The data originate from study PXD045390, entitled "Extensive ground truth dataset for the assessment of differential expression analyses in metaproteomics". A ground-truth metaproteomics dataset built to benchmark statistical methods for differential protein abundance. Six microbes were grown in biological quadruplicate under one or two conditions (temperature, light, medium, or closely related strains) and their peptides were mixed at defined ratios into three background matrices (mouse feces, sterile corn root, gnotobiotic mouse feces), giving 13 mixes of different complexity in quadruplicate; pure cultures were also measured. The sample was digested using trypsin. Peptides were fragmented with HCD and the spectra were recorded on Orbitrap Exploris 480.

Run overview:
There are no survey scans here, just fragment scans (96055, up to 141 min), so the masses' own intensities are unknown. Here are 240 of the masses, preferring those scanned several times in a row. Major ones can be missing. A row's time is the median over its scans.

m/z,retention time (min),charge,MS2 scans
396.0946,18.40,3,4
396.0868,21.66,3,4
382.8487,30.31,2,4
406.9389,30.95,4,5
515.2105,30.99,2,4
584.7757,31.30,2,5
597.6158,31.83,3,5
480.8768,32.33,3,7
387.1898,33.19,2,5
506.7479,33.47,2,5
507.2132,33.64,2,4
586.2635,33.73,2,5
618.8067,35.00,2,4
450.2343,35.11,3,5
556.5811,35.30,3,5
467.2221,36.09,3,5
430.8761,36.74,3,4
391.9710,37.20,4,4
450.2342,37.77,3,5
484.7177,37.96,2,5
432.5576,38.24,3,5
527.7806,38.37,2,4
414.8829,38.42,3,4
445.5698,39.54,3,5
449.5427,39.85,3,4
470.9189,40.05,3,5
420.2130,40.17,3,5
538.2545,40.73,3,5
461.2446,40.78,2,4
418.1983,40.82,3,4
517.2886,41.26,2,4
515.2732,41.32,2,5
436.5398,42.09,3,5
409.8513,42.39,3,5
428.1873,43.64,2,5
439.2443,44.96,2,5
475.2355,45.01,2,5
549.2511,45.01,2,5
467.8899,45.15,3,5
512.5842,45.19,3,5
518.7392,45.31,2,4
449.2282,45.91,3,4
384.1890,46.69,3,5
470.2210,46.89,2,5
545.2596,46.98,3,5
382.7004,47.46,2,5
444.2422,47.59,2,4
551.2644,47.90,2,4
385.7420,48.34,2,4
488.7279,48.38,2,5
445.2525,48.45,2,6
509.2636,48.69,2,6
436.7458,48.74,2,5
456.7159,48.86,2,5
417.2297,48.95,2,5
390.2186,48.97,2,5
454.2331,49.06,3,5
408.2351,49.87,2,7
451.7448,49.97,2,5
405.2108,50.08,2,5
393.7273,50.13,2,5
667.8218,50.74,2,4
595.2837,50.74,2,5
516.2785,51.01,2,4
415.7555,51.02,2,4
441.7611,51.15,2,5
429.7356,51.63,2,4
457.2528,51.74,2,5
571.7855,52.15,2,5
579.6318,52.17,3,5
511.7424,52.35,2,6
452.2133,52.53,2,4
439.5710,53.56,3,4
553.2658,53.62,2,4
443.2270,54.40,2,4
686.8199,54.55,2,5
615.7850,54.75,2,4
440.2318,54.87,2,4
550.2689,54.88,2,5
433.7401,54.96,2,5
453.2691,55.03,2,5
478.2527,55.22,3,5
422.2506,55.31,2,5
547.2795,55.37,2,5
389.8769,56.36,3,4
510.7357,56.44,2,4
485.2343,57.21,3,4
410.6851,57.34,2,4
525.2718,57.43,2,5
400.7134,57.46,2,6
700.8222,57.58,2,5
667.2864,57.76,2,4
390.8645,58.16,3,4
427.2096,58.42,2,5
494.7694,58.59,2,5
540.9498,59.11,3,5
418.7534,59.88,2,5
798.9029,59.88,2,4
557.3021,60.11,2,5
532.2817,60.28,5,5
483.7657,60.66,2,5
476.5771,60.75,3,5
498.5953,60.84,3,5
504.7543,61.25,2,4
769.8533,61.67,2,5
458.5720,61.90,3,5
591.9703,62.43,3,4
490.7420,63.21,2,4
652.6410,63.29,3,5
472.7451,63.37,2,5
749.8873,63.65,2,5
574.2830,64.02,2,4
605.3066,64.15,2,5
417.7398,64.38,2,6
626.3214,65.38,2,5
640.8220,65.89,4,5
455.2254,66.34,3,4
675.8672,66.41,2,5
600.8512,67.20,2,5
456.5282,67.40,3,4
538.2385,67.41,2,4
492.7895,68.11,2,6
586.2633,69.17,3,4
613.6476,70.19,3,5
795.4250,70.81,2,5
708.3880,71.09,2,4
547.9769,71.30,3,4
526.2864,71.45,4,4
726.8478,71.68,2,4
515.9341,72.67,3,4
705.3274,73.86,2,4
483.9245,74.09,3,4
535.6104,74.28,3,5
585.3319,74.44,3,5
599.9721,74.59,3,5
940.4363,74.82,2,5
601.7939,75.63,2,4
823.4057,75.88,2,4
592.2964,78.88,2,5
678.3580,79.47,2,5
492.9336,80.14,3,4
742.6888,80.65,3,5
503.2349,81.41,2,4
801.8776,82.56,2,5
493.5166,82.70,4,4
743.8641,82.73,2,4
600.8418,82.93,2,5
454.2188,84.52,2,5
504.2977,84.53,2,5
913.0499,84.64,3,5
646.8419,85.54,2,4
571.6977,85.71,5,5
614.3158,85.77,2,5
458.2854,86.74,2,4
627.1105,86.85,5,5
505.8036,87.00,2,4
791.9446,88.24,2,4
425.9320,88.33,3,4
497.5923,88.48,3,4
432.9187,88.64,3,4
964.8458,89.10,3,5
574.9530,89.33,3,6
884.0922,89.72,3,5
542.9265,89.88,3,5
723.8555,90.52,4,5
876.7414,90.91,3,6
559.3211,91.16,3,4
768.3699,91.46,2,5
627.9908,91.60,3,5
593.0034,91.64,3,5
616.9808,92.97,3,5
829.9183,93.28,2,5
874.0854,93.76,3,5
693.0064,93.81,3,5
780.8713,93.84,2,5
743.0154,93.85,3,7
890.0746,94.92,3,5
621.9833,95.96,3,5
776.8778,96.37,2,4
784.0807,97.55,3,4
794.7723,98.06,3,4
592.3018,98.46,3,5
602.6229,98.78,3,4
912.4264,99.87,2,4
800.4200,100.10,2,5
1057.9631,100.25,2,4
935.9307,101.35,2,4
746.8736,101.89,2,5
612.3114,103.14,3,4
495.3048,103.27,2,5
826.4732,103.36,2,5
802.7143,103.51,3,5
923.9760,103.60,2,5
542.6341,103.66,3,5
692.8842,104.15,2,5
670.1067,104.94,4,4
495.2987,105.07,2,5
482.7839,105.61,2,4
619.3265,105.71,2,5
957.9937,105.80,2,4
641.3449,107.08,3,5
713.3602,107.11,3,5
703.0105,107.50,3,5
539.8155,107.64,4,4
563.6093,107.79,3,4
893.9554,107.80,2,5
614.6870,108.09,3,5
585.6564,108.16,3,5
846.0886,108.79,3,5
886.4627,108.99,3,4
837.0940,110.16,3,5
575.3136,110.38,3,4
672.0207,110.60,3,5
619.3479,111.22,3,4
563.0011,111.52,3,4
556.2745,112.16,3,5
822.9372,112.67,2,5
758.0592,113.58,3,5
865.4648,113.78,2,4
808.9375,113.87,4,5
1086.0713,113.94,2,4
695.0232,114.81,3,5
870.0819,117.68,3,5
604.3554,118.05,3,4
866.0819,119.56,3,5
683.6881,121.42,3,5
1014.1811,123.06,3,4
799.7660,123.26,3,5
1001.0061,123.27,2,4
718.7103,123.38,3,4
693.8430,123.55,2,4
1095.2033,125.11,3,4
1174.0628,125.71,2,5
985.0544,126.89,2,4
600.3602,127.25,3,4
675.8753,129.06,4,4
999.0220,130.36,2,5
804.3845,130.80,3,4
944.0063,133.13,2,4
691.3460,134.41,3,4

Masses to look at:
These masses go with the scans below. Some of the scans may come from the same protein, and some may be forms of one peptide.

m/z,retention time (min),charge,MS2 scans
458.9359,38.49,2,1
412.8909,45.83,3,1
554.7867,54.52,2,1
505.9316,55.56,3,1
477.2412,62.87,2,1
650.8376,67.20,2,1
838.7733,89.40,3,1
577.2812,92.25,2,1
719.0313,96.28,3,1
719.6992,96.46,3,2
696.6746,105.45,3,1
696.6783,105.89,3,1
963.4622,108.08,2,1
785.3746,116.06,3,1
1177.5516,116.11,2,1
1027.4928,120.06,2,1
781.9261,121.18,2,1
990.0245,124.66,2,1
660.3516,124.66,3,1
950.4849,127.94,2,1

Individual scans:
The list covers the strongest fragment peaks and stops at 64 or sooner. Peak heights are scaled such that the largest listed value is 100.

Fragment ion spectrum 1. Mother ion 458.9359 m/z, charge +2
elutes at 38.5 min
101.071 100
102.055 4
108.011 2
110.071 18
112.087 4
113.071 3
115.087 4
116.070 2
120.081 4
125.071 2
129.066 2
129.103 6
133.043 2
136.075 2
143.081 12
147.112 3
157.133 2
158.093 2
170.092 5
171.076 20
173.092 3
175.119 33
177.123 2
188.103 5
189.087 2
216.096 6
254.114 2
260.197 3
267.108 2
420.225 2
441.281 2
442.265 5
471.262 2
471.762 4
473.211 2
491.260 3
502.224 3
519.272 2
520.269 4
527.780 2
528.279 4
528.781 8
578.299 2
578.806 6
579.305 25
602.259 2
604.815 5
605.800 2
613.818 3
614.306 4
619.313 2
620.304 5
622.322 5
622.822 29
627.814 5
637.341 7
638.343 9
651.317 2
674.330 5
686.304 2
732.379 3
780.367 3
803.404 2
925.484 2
Peak labels: no assignments
Call: no confident match

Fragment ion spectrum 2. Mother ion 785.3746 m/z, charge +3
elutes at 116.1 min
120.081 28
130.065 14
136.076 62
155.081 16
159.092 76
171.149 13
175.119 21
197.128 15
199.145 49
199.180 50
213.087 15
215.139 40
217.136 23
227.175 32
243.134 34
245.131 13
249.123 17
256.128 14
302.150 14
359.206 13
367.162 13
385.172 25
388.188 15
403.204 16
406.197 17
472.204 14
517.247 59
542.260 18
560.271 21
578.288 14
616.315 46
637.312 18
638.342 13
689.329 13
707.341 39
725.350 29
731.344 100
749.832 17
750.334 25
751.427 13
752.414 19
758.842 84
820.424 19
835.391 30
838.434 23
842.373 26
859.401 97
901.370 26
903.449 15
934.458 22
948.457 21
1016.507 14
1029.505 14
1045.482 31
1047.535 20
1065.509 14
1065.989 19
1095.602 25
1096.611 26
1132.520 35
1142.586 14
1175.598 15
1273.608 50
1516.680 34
Peak labels:
y1 +R 175.119
y3 +NN 403.204
y4 +N 517.247
y5 +V 616.315
y6 +D 731.344
y7 +Q 859.401
y8 +W 1045.482
y9 +S 1132.520
y13 1516.680
y13^2 758.842
b2 +EL 243.134
b3 +Y 406.197
b6 +ATF 725.350
b7 +I 838.434
y7-NH3 842.373
y13-H2O^2 749.832
y13-NH3^2 750.334
b3-H2O 388.188
b5-H2O 560.271
b6-H2O 707.341
b7-H2O 820.424
a2 215.139
internal PG 155.081
internal TF 249.123
internal PGT 256.128
internal PGTE 385.172
internal PGTES 472.204
F immonium 120.081
Y immonium 136.076
W immonium 159.092
Call: ELYATFIPGTESWQDVNNNR [0.99]
From: Substrate binding component of ABC transporter (pRL120225, Q1M4N4, Rhizobium johnstonii)

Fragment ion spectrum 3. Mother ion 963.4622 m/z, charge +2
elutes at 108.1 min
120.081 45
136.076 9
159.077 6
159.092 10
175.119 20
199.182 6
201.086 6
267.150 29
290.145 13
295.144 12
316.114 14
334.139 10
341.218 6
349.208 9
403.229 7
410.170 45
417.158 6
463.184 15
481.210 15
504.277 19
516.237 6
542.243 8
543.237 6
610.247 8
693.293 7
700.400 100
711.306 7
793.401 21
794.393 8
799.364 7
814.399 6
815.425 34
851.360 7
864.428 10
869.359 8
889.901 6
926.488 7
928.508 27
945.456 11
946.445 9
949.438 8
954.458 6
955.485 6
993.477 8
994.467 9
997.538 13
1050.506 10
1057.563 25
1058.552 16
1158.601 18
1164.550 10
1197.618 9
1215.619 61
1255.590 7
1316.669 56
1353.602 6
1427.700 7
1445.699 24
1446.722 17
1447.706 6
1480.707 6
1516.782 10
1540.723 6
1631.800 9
Peak labels:
y1 +R 175.119
y2 +D 290.145
y3 +I 403.229
y4 +T 504.277
y6 +PV 700.400
y7 +D 815.425
y8 +I 928.508
y10 +TE 1158.601
y11 +G 1215.619
y12 +T 1316.669
y13 +E 1445.699
b2 +FF 295.144
b3 +D 410.170
b4 +A 481.210
b5 +E 610.247
b8 +TGT 869.359
y11-H2O 1197.618
y13-H2O 1427.700
b6-H2O 693.293
b8-H2O 851.360
a2 267.150
p-H2O^2 954.458
internal TG 159.077
internal AE 201.086
internal DAE 316.114
internal FDA 334.139
internal DAET 417.158
internal FDAE 463.184
F immonium 120.081
Call: FFDAETGTEIDPVTIDR [0.99]
From: HTH hxlR-type domain-containing protein (pRL110510, Q1M5M6, Rhizobium johnstonii)

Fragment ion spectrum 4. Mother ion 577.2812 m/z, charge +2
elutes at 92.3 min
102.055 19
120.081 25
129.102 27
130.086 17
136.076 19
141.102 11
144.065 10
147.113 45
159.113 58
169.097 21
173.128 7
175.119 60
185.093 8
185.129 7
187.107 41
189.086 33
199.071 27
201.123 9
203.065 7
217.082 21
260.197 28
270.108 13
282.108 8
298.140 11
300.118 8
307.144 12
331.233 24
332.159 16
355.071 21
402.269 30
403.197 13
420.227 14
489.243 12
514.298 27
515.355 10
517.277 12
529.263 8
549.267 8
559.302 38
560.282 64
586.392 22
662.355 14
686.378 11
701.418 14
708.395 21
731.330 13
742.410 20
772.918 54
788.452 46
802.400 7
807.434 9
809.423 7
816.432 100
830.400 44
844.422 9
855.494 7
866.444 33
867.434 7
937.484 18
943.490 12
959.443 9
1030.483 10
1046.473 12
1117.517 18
Peak labels:
y1 +K 147.113
y2 +C(+57.02) 307.144
y3 +L 420.227
y4 +E 549.267
y5 +L 662.355
y6 +F 809.423
y7 +G 866.444
y8 +A 937.484
b2 +DT 217.082
y1-H2O 129.102
y1-NH3 130.086
y3-NH3 403.197
b2-H2O 199.071
b3-H2O 270.108
a2 189.086
E immonium 102.055
F immonium 120.081
Call: DTAGFLELC(+57.02)K [0.99]
From: Substrate binding component of ABC transporter (pRL120225, Q1M4N4, Rhizobium johnstonii)
Probably mixed in: VSEADRTAISDAIAALK, charge 3, m/z 577.65; its peaks: b2 187.107, y2 260.197, y3 331.233, y4 402.269, y5 515.355, y6 586.392, y7 701.418, y8 788.452, b8 830.400, b9 943.490

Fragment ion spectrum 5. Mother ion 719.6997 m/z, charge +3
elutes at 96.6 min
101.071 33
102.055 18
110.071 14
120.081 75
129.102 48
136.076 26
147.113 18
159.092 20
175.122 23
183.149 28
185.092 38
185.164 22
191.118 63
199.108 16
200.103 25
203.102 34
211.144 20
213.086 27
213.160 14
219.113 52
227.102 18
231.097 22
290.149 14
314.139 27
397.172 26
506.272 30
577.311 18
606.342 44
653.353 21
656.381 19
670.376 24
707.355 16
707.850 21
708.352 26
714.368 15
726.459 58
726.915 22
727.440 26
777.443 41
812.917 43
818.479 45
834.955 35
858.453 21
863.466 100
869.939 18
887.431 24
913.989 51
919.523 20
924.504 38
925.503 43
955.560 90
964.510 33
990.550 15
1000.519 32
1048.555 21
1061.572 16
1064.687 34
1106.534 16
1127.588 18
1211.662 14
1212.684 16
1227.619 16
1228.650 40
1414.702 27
Peak labels:
y4 506.272
y5 +A 577.311
y6 +H 714.368
y8 +PI 924.504
y11 +TSD 1227.619
y12^2 +W 707.355
b2 +AF 219.113
b3 +A 290.149
a2 191.118
Q immonium 101.071
H immonium 110.071
F immonium 120.081
Y immonium 136.076
W immonium 159.092
y8+i 925.503
Call: AFAQNPIWTSDPIHAPYAR selected as M+2 [0.90]; AFAQN(+0.98)PIWTSDPIHAPYAR selected as M+1 [0.05]
Deamidation and a 13C precursor both add about 1 Da.
From: Substrate binding component of ABC transporter (pRL120225, Q1M4N4, Rhizobium johnstonii)

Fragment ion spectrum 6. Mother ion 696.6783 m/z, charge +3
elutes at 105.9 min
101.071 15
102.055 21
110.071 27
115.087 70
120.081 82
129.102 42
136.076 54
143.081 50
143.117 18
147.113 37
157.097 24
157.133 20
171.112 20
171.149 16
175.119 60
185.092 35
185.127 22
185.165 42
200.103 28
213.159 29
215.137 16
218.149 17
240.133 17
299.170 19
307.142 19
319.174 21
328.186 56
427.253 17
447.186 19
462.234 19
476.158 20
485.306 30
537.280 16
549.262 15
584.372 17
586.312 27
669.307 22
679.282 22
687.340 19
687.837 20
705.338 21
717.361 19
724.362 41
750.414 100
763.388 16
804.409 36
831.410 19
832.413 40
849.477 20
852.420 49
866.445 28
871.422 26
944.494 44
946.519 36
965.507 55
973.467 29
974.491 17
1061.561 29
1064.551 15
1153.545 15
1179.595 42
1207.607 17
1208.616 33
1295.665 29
Relative to scan 4, the neutral mass is about 934.47 Da heavier. Recurring here: that scan's y1, y2, y4 and y7.
Peak labels:
y1 +K 147.113
y2 +C(+57.02) 307.142
y4 +EL 549.262
y7 +GFL 866.445
y10 +DTA 1153.545
y13^2 +FPK 763.388
y15^2 +SE 871.422
y17^2 +GF 973.467
b2 +AA 143.081
b3 +G 200.103
y1-H2O 129.102
a2 115.087
E immonium 102.055
F immonium 120.081
Call: AAGFSEFPKDTAGFLELC(+57.02)K [0.99]
From: Substrate binding component of ABC transporter (pRL120225, Q1M4N4, Rhizobium johnstonii)
Probably mixed in: IANFINGELWGR, charge 2, m/z 695.37; its peaks: y1 175.119, b2 185.127, b3 299.170, y6 717.361, y7 831.410, y8 944.494

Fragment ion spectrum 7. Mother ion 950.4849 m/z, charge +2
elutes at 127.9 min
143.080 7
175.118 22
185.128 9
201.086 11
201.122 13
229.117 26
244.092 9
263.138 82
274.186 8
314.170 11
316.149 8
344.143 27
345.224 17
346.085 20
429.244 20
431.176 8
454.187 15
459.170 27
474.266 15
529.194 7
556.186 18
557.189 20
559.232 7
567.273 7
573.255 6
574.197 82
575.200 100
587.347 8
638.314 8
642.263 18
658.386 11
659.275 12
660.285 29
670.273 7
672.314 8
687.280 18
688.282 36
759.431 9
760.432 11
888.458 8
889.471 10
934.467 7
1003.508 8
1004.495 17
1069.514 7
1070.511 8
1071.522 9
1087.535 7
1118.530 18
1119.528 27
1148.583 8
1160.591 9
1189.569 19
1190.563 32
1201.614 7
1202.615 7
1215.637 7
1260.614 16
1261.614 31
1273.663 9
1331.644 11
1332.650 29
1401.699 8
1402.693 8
Peak labels: no assignments
Call: none found

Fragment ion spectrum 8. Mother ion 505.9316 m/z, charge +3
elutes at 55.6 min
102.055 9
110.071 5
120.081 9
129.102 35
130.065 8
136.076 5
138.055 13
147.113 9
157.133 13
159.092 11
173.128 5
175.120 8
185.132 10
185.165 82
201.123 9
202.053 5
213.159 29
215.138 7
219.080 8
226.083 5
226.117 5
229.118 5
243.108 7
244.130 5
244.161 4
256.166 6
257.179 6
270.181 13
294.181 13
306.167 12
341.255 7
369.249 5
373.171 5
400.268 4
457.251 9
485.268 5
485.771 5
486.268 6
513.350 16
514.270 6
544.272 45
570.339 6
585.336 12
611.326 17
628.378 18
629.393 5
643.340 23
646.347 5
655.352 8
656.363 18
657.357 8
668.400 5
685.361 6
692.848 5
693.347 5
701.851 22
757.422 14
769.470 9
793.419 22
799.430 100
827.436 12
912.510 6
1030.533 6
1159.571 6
Peak labels:
y1 +K 147.113
y3 +RP 400.268
y4 +I 513.350
y4^2 257.179
y5 +D 628.378
y6 +E 757.422
y8 +SW 1030.533
y9 +E 1159.571
y11^2 +DK 701.851
b2 +ID 229.118
y1-H2O 129.102
y11-H2O^2 692.848
a2 201.123
E immonium 102.055
W immonium 159.092
y11-H2O^2+i 693.347
Call: IDKESWEDIRPK [0.99]
From: Substrate binding component of ABC transporter (pRL120225, Q1M4N4, Rhizobium johnstonii)
Probably mixed in: VIGVVPNDAK, charge 2, m/z 506.30; its peaks: b2 213.159, b3 270.181, b4 369.249, y5 544.272, y6 643.340, y8 799.430, y9 912.510

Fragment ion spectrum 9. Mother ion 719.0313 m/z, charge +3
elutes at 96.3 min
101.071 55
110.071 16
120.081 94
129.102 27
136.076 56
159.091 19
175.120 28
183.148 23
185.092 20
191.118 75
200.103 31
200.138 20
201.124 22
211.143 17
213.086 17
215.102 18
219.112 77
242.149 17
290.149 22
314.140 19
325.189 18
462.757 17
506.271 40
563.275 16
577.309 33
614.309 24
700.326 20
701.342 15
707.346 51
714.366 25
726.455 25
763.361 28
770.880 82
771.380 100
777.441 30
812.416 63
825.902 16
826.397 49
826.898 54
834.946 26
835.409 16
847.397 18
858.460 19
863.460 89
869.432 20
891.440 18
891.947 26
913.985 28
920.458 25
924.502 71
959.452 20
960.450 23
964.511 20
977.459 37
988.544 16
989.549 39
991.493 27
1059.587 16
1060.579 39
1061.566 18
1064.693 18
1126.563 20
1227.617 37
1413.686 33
Peak labels:
y1 +R 175.120
y4 +PYA 506.271
y5 +A 577.309
y6 +H 714.366
y8 +PI 924.502
y8^2 462.757
y10 +SD 1126.563
y11 +T 1227.617
y11^2 614.309
y12 +W 1413.686
y12^2 707.346
y14^2 +PI 812.416
y15^2 +N 869.432
b2 +AF 219.112
b3 +A 290.149
a2 191.118
internal NPI 325.189
internal PIWTSD 700.326
Q immonium 101.071
H immonium 110.071
F immonium 120.081
Y immonium 136.076
W immonium 159.091
Call: AFAQNPIWTSDPIHAPYAR [0.99]
From: Substrate binding component of ABC transporter (pRL120225, Q1M4N4, Rhizobium johnstonii)

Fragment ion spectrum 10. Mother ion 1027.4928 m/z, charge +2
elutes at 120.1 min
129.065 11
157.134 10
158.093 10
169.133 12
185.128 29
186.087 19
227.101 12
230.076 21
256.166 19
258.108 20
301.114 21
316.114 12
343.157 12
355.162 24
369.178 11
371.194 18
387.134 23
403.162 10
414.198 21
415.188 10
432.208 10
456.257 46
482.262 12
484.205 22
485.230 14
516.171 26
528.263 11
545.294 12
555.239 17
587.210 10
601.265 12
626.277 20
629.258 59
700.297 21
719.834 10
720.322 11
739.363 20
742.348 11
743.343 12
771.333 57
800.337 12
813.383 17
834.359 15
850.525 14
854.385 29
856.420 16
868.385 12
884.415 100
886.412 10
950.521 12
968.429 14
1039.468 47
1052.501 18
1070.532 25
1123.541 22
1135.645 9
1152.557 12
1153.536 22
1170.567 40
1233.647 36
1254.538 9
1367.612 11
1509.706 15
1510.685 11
Peak labels:
y4 432.208
y5 +L 545.294
y12 1170.567
b2 +IA 185.128
b3 +A 256.166
b5 +PE 482.262
b7 +C(+57.02)E 771.333
b8 +L 884.415
b10 +PA 1052.501
b11 +A 1123.541
b13 +DE 1367.612
b15 +AA 1509.706
y4-H2O 414.198
y4-NH3 415.188
y5-NH3 528.263
y12-H2O 1152.557
y12-NH3 1153.536
a2 157.134
a7 743.343
a8 856.420
internal AAD 258.108
internal DNA 301.114
internal ADE 316.114
internal PAAD 355.162
internal AAPE 369.178
internal AALD 371.194
internal PEC(+57.02) 387.134
internal C(+57.02)EL 403.162
internal PAADE 484.205
internal PEC(+57.02)E 516.171
internal PAADEA 555.239
internal PEC(+57.02)EL 629.258
Call: IAAPEC(+57.02)ELPAADEAALDNAL [0.99]
From: HTH hxlR-type domain-containing protein (pRL110510, Q1M5M6, Rhizobium johnstonii)

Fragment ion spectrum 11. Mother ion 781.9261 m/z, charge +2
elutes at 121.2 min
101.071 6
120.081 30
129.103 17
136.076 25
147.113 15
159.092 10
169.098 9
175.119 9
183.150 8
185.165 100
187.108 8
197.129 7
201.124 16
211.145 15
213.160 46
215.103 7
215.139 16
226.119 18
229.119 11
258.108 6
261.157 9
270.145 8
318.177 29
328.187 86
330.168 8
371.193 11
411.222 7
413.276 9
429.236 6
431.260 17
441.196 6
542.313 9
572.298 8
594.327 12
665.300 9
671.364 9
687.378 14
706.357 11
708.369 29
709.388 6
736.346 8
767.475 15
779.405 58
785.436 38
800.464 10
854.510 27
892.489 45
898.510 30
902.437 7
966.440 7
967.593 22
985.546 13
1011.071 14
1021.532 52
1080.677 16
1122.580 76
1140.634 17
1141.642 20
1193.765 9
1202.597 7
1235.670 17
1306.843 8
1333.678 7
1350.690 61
Peak labels:
y1 +K 147.113
y2 +N 261.157
y3 +G 318.177
y4 +L 431.260
y5 +Y 594.327
y6 +N 708.369
y7 +A 779.405
y8 +L 892.489
y9 +E 1021.532
y10 +T 1122.580
y11 +L 1235.670
y12 +D 1350.690
b2 +LV 213.160
b3 +D 328.187
b5 +LT 542.313
b6 +E 671.364
y1-H2O 129.103
a2 185.165
internal VD-CO 187.108
internal LT-H2O 197.129
internal DL-CO 201.124
internal VD 215.103
internal LT 215.139
internal DL 229.119
internal DLT 330.168
internal VDLT 429.236
Y immonium 136.076
Call: LVDLTELANYLGNK [0.99]
From: Substrate binding component of ABC transporter (pRL120225, Q1M4N4, Rhizobium johnstonii)

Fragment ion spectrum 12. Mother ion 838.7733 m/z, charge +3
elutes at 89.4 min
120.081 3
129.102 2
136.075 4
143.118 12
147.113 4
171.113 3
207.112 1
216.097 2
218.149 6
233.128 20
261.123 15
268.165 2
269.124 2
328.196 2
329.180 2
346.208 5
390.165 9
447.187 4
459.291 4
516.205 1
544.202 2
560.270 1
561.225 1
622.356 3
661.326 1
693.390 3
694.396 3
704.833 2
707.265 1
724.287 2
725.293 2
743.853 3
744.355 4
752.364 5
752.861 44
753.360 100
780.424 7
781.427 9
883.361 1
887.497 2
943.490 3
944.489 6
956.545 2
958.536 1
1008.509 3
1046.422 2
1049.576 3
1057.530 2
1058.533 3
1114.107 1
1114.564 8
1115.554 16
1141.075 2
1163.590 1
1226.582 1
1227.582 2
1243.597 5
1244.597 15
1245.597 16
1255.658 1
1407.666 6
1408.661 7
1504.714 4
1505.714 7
Peak labels: no assignments
Call: no reliable match
Some peaks fit a peptide that may have been co-isolated: GIPYEGNYSAYLQAK, charge 2, m/z 837.41; its peaks: y1 147.113, b2 171.113, y2 218.149, b3 268.165, y3 346.208, y4 459.291, b5 560.270, y5 622.356, y6 693.390, y7 780.424, y8 943.490, y9 1057.530, y11 1243.597

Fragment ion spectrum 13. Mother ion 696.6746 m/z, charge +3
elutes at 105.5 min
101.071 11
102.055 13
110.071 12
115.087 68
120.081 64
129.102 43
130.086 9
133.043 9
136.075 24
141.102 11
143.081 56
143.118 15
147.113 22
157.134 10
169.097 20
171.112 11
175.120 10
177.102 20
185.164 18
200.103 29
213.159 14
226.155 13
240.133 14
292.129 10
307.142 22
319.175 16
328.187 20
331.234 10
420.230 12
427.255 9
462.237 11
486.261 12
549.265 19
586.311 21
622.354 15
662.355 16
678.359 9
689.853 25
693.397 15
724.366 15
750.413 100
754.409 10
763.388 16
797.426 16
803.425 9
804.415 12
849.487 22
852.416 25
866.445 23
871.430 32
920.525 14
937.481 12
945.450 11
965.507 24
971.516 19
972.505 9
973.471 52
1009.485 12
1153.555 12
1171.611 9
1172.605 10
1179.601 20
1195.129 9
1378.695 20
Same precursor as scan 6 and at about the same time. Shared peaks include that scan's y1, y2, y4, y7, y10, y13^2, y15^2 and y17^2.
Peak labels:
y1 +K 147.113
y2 +C(+57.02) 307.142
y3 +L 420.230
y4 +E 549.265
y5 +L 662.355
y7 +GF 866.445
y8 +A 937.481
y10 +DT 1153.555
y12 +PK 1378.695
y12^2 689.853
y13^2 +F 763.388
y15^2 +SE 871.430
y17^2 +GF 973.471
b2 +AA 143.081
b3 +G 200.103
y1-H2O 129.102
y1-NH3 130.086
a2 115.087
internal GFS 292.129
E immonium 102.055
F immonium 120.081
C(cam) immonium 133.043
Call: AAGFSEFPKDTAGFLELC(+57.02)K [0.99]
From: Substrate binding component of ABC transporter (pRL120225, Q1M4N4, Rhizobium johnstonii)
Probably mixed in: VLDVLQSEGYIR, charge 2, m/z 696.38; its peaks: y1 175.120, b2 213.159, b3 328.187, b4 427.255, y6 724.366, y7 852.416, y8 965.507, y10 1179.601

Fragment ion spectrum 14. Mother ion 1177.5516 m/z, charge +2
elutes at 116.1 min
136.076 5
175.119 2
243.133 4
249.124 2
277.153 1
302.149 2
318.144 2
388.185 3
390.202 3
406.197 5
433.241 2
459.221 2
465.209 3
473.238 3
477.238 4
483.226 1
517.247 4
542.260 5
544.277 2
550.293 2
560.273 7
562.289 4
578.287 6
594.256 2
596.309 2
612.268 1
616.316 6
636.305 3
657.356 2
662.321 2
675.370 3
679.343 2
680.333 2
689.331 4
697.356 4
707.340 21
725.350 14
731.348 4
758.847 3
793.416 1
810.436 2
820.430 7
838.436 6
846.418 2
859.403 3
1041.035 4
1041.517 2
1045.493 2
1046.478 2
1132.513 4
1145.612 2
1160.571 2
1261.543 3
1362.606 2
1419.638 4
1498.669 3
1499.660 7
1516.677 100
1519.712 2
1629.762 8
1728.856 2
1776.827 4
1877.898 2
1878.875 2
Same neutral mass as scan 2, in a different charge state and at about the same time. Recurring here: scan 2's y4, y5, y6, y7, y8, y9, y13 and y13^2.
Peak labels:
y1 +R 175.119
y4 +NNN 517.247
y5 +V 616.316
y6 +D 731.348
y7 +Q 859.403
y8 +W 1045.493
y9 +S 1132.513
y10 +E 1261.543
y11 +T 1362.606
y12 +G 1419.638
y13 +P 1516.677
y13^2 758.847
y14 +I 1629.762
y15 +F 1776.827
y16 +T 1877.898
b2 +EL 243.133
b3 +Y 406.197
b4 +A 477.238
b5 +T 578.287
b6 +F 725.350
b7 +I 838.436
y13-H2O 1498.669
y13-NH3 1499.660
b3-H2O 388.185
b4-H2O 459.221
b5-H2O 560.273
b6-H2O 707.340
b7-H2O 820.430
a6 697.356
a7 810.436
internal TF 249.124
internal LY 277.153
internal YATF 483.226
Y immonium 136.076
Call: ELYATFIPGTESWQDVNNNR [0.99]
From: Substrate binding component of ABC transporter (pRL120225, Q1M4N4, Rhizobium johnstonii)

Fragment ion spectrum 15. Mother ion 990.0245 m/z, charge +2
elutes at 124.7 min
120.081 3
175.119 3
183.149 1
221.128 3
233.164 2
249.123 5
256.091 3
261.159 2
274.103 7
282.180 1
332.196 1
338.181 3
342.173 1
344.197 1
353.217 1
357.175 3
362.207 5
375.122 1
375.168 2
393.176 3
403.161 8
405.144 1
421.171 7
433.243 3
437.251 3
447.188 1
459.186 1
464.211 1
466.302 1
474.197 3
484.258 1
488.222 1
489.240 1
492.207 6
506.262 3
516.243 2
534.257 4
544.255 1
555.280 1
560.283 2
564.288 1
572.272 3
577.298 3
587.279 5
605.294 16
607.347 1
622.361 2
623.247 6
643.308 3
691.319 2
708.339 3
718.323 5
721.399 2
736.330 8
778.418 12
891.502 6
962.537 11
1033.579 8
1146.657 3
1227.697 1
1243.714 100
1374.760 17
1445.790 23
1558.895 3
Peak labels:
y1 +R 175.119
y2 +Y 338.181
y3 +V 437.251
y5 +AV 607.347
y6 +N 721.399
y7 +G 778.418
y8 +I 891.502
y9 +A 962.537
y10 +A 1033.579
y11 +L 1146.657
y12 +P 1243.714
y12^2 622.361
y13 +M 1374.760
y14 +A 1445.790
y15 +I 1558.895
b3 +GDT 274.103
b4 +F 421.171
b5 +I 534.257
b6 +A 605.294
b7 +M 736.330
b3-H2O 256.091
b4-H2O 403.161
b5-H2O 516.243
b6-H2O 587.279
b7-H2O 718.323
a4 393.176
a5 506.262
a6 577.298
a7 708.339
internal TF-CO 221.128
internal FI-CO 233.164
internal TF 249.123
internal FI 261.159
internal PLA 282.180
internal FIA 332.196
internal TFI-H2O 344.197
internal PLAA 353.217
internal TFI 362.207
internal TFIA 433.243
internal PLAAI 466.302
F immonium 120.081
Call: GDTFIAMPLAAIGNAVVYR [0.99]
From: Substrate binding component of ABC transporter (pRL120225, Q1M4N4, Rhizobium johnstonii)

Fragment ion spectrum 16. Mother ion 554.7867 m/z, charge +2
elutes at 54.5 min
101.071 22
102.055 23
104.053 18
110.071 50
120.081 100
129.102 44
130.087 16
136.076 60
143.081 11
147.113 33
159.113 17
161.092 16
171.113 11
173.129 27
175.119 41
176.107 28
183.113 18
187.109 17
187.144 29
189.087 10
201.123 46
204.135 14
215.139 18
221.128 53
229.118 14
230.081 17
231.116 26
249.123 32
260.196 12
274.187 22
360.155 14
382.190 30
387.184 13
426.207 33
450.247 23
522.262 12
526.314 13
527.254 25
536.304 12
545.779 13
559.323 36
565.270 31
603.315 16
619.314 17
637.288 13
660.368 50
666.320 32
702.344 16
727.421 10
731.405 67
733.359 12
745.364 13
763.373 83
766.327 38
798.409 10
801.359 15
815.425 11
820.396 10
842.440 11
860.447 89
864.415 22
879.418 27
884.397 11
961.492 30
Peak labels:
y1 +R 175.119
y2 +V 274.187
y5 +GVE 559.323
y6 +T 660.368
y7 +A 731.405
y8 +E 860.447
y9 +T 961.492
b2 +FT 249.123
y8-H2O 842.440
b2-H2O 231.116
b3-H2O 360.155
a2 221.128
p-H2O^2 545.779
E immonium 102.055
F immonium 120.081
Call: FTEATGVEVR [0.99]
From: Substrate binding component of ABC transporter (pRL120225, Q1M4N4, Rhizobium johnstonii)
Probably mixed in: TSQM(+15.99)HSITPTDFAGR, charge 3, m/z 555.59; its peaks: b2 189.087, y4 450.247, y5 565.270, y6 666.320, y7 763.373, b7 801.359

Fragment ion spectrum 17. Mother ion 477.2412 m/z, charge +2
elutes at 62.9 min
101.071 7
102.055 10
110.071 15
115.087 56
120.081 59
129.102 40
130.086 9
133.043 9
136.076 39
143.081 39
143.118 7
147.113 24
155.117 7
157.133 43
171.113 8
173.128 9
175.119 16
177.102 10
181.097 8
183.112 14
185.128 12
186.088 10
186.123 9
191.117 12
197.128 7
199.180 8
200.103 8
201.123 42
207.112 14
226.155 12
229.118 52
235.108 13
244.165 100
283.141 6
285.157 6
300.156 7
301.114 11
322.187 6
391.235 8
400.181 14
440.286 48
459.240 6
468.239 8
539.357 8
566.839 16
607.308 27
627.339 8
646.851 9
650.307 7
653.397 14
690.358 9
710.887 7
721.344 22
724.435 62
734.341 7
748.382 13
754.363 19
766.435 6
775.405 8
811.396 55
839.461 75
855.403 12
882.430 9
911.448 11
Against scan 13, this peptide measures about 1134.53 Da lighter. Shared peaks include that scan's b2, b3 and y1. Shifted by that mass: that scan's y12 to 244.165 (y2 here).
Peak labels:
y1 +K 147.113
y2 +P 244.165
y3 +F 391.235
y5 +SE 607.308
y7 +GF 811.396
y8 +A 882.430
b2 +AA 143.081
b3 +G 200.103
y1-H2O 129.102
y1-NH3 130.086
y2-H2O 226.155
a2 115.087
p-H2O^2 468.239
E immonium 102.055
F immonium 120.081
Call: AAGFSEFPK [0.99]
From: Substrate binding component of ABC transporter (pRL120225, Q1M4N4, Rhizobium johnstonii)
Probably mixed in: IDANVPVPK, charge 2, m/z 476.78; its peaks: b2 229.118, b3 300.156, y4 440.286, y5 539.357, y6 653.397, y7 724.435, y8 839.461

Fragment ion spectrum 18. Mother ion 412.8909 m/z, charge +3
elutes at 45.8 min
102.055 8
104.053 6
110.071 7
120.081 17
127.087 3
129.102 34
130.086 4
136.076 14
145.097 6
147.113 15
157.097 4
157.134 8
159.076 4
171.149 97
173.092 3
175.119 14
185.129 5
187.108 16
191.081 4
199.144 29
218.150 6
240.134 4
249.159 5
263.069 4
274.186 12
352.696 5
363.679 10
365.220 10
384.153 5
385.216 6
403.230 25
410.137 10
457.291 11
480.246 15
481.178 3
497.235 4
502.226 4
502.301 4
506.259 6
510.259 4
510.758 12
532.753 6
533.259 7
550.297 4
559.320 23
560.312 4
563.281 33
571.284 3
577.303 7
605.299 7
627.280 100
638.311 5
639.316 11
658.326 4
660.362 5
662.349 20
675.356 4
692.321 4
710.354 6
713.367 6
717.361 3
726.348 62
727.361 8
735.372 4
Compared with scan 16, the neutral mass is about 128.09 Da heavier. The peaks in common include scan 16's y1, y2, y5 and y6.
Peak labels:
y1 +R 175.119
y2 +V 274.186
y3 +E 403.230
y4 +V 502.301
y5 +G 559.320
y6 +T 660.362
b4 506.259
b5 +A 577.303
b7 +TG 735.372
y3-H2O 385.216
b7-H2O 717.361
E immonium 102.055
F immonium 120.081
Call: KFTEATGVEVR [0.99]
From: Substrate binding component of ABC transporter (pRL120225, Q1M4N4, Rhizobium johnstonii)
Probably mixed in: VVM(+15.99)DFAK, charge 2, m/z 413.21; its peaks: y1 147.113, b2 199.144, y2 218.150, y3 365.220, y4 480.246, y5 627.280, y6 726.348

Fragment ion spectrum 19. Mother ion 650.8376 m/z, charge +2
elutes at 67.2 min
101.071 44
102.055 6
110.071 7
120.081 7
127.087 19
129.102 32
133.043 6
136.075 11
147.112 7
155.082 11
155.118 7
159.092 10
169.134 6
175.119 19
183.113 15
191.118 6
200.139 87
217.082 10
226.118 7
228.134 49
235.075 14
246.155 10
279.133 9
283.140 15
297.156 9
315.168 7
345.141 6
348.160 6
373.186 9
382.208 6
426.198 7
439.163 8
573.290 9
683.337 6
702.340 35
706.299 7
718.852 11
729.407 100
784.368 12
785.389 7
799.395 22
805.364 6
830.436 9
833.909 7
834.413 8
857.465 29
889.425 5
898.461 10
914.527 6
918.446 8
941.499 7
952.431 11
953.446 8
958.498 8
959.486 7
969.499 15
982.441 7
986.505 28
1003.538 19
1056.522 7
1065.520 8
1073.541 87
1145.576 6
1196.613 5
Peak labels:
y1 +R 175.119
y2 +A 246.155
y6 729.407
y7 +Q 857.465
y8 +E 986.505
y9 +S 1073.541
b2 +NL 228.134
b3 +S 315.168
y9-NH3 1056.522
b3-H2O 297.156
b4-H2O 426.198
a2 200.139
internal SE 217.082
internal QP 226.118
internal SEQ 345.141
Q immonium 101.071
E immonium 102.055
C(cam) immonium 133.043
Call: NLSEQPC(+57.02)LIAR [0.99]
From: HTH hxlR-type domain-containing protein (pRL110510, Q1M5M6, Rhizobium johnstonii)
Probably mixed in: GPQVMAGYWQKPEETAR, charge 3, m/z 649.99; its peaks: b2 155.082, b3 283.140, b4 382.208, y6 702.340, y7 830.436, y8 958.498

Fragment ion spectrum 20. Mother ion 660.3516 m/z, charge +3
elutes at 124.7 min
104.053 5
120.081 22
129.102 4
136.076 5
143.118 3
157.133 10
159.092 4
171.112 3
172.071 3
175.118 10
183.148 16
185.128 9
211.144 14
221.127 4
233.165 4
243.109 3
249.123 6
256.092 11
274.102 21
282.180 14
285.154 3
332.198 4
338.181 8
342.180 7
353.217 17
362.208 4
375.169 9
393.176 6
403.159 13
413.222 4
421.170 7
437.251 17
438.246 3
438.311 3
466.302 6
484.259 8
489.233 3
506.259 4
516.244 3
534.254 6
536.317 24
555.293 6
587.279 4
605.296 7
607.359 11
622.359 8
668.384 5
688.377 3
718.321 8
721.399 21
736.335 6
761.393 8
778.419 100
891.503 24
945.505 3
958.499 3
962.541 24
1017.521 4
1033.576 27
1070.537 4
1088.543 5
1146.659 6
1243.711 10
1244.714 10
The same neutral mass as scan 15, in a different charge state and at about the same time. Shared peaks include scan 15's y6, y7, y8, y9, y10, y11, y12 and y12^2.
Peak labels:
y1 +R 175.118
y2 +Y 338.181
y3 +V 437.251
y4 +V 536.317
y5 +A 607.359
y6 +N 721.399
y7 +G 778.419
y8 +I 891.503
y9 +A 962.541
y10 +A 1033.576
y11 +L 1146.659
y12 +P 1243.711
y12^2 622.359
b3 +GDT 274.102
b4 +F 421.170
b5 +I 534.254
b6 +A 605.296
b7 +M 736.335
b11 1088.543
y7-NH3 761.393
y9-NH3 945.505
b3-H2O 256.092
b4-H2O 403.159
b5-H2O 516.244
b6-H2O 587.279
b7-H2O 718.321
b11-H2O 1070.537
a4 393.176
a5 506.259
internal IG-CO 143.118
internal IA-CO 157.133
internal IG 171.112
internal GN 172.071
internal PL-CO 183.148
internal IA 185.128
internal PL 211.144
internal TF-CO 221.127
internal GNA 243.109
internal TF 249.123
internal PLA 282.180
internal IGN 285.154
internal FIA 332.198
internal PLAA 353.217
internal TFI 362.208
internal IAMP 413.222
internal PLAAI 466.302
M immonium 104.053
F immonium 120.081
Y immonium 136.076
y12+i 1244.714
Call: GDTFIAMPLAAIGNAVVYR [0.99]
From: Substrate binding component of ABC transporter (pRL120225, Q1M4N4, Rhizobium johnstonii)

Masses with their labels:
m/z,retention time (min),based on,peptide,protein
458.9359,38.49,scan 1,no label,-
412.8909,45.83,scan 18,KFTEATGVEVR,Substrate binding component of ABC transporter (Q1M4N4)
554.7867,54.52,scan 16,FTEATGVEVR,Substrate binding component of ABC transporter (Q1M4N4)
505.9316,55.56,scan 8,IDKESWEDIRPK,Substrate binding component of ABC transporter (Q1M4N4)
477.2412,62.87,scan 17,AAGFSEFPK,Substrate binding component of ABC transporter (Q1M4N4)
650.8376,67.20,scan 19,NLSEQPC(+57.02)LIAR,HTH hxlR-type domain-containing protein (Q1M5M6)
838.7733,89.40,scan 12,no label,-
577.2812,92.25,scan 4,DTAGFLELC(+57.02)K,Substrate binding component of ABC transporter (Q1M4N4)
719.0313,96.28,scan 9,AFAQNPIWTSDPIHAPYAR,Substrate binding component of ABC transporter (Q1M4N4)
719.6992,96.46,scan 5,AFAQNPIWTSDPIHAPYAR selected as M+2,Substrate binding component of ABC transporter (Q1M4N4)
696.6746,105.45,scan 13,AAGFSEFPKDTAGFLELC(+57.02)K,Substrate binding component of ABC transporter (Q1M4N4)
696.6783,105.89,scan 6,AAGFSEFPKDTAGFLELC(+57.02)K,Substrate binding component of ABC transporter (Q1M4N4)
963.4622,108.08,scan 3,FFDAETGTEIDPVTIDR,HTH hxlR-type domain-containing protein (Q1M5M6)
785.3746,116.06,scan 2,ELYATFIPGTESWQDVNNNR,Substrate binding component of ABC transporter (Q1M4N4)
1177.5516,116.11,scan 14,ELYATFIPGTESWQDVNNNR,Substrate binding component of ABC transporter (Q1M4N4)
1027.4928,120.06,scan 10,IAAPEC(+57.02)ELPAADEAALDNAL,HTH hxlR-type domain-containing protein (Q1M5M6)
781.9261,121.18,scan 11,LVDLTELANYLGNK,Substrate binding component of ABC transporter (Q1M4N4)
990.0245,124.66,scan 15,GDTFIAMPLAAIGNAVVYR,Substrate binding component of ABC transporter (Q1M4N4)
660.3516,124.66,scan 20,GDTFIAMPLAAIGNAVVYR,Substrate binding component of ABC transporter (Q1M4N4)
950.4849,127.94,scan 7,no label,-

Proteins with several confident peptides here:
- Scans 2, 4, 5, 6, 8, 9, 11, 13, 14, 15, 16, 17, 18 and 20: 10 peptides of Substrate binding component of ABC transporter (pRL120225, Q1M4N4, Rhizobium johnstonii). These scans cover residues 64-86, 114-127, 142-160, 166-184, 242-261 and 358-376 of its 434 residues.
- Scans 3, 10 and 19: 3 peptides of HTH hxlR-type domain-containing protein (pRL110510, Q1M5M6, Rhizobium johnstonii). These scans cover residues 3-13, 110-126 and 139-158 of its 158 residues.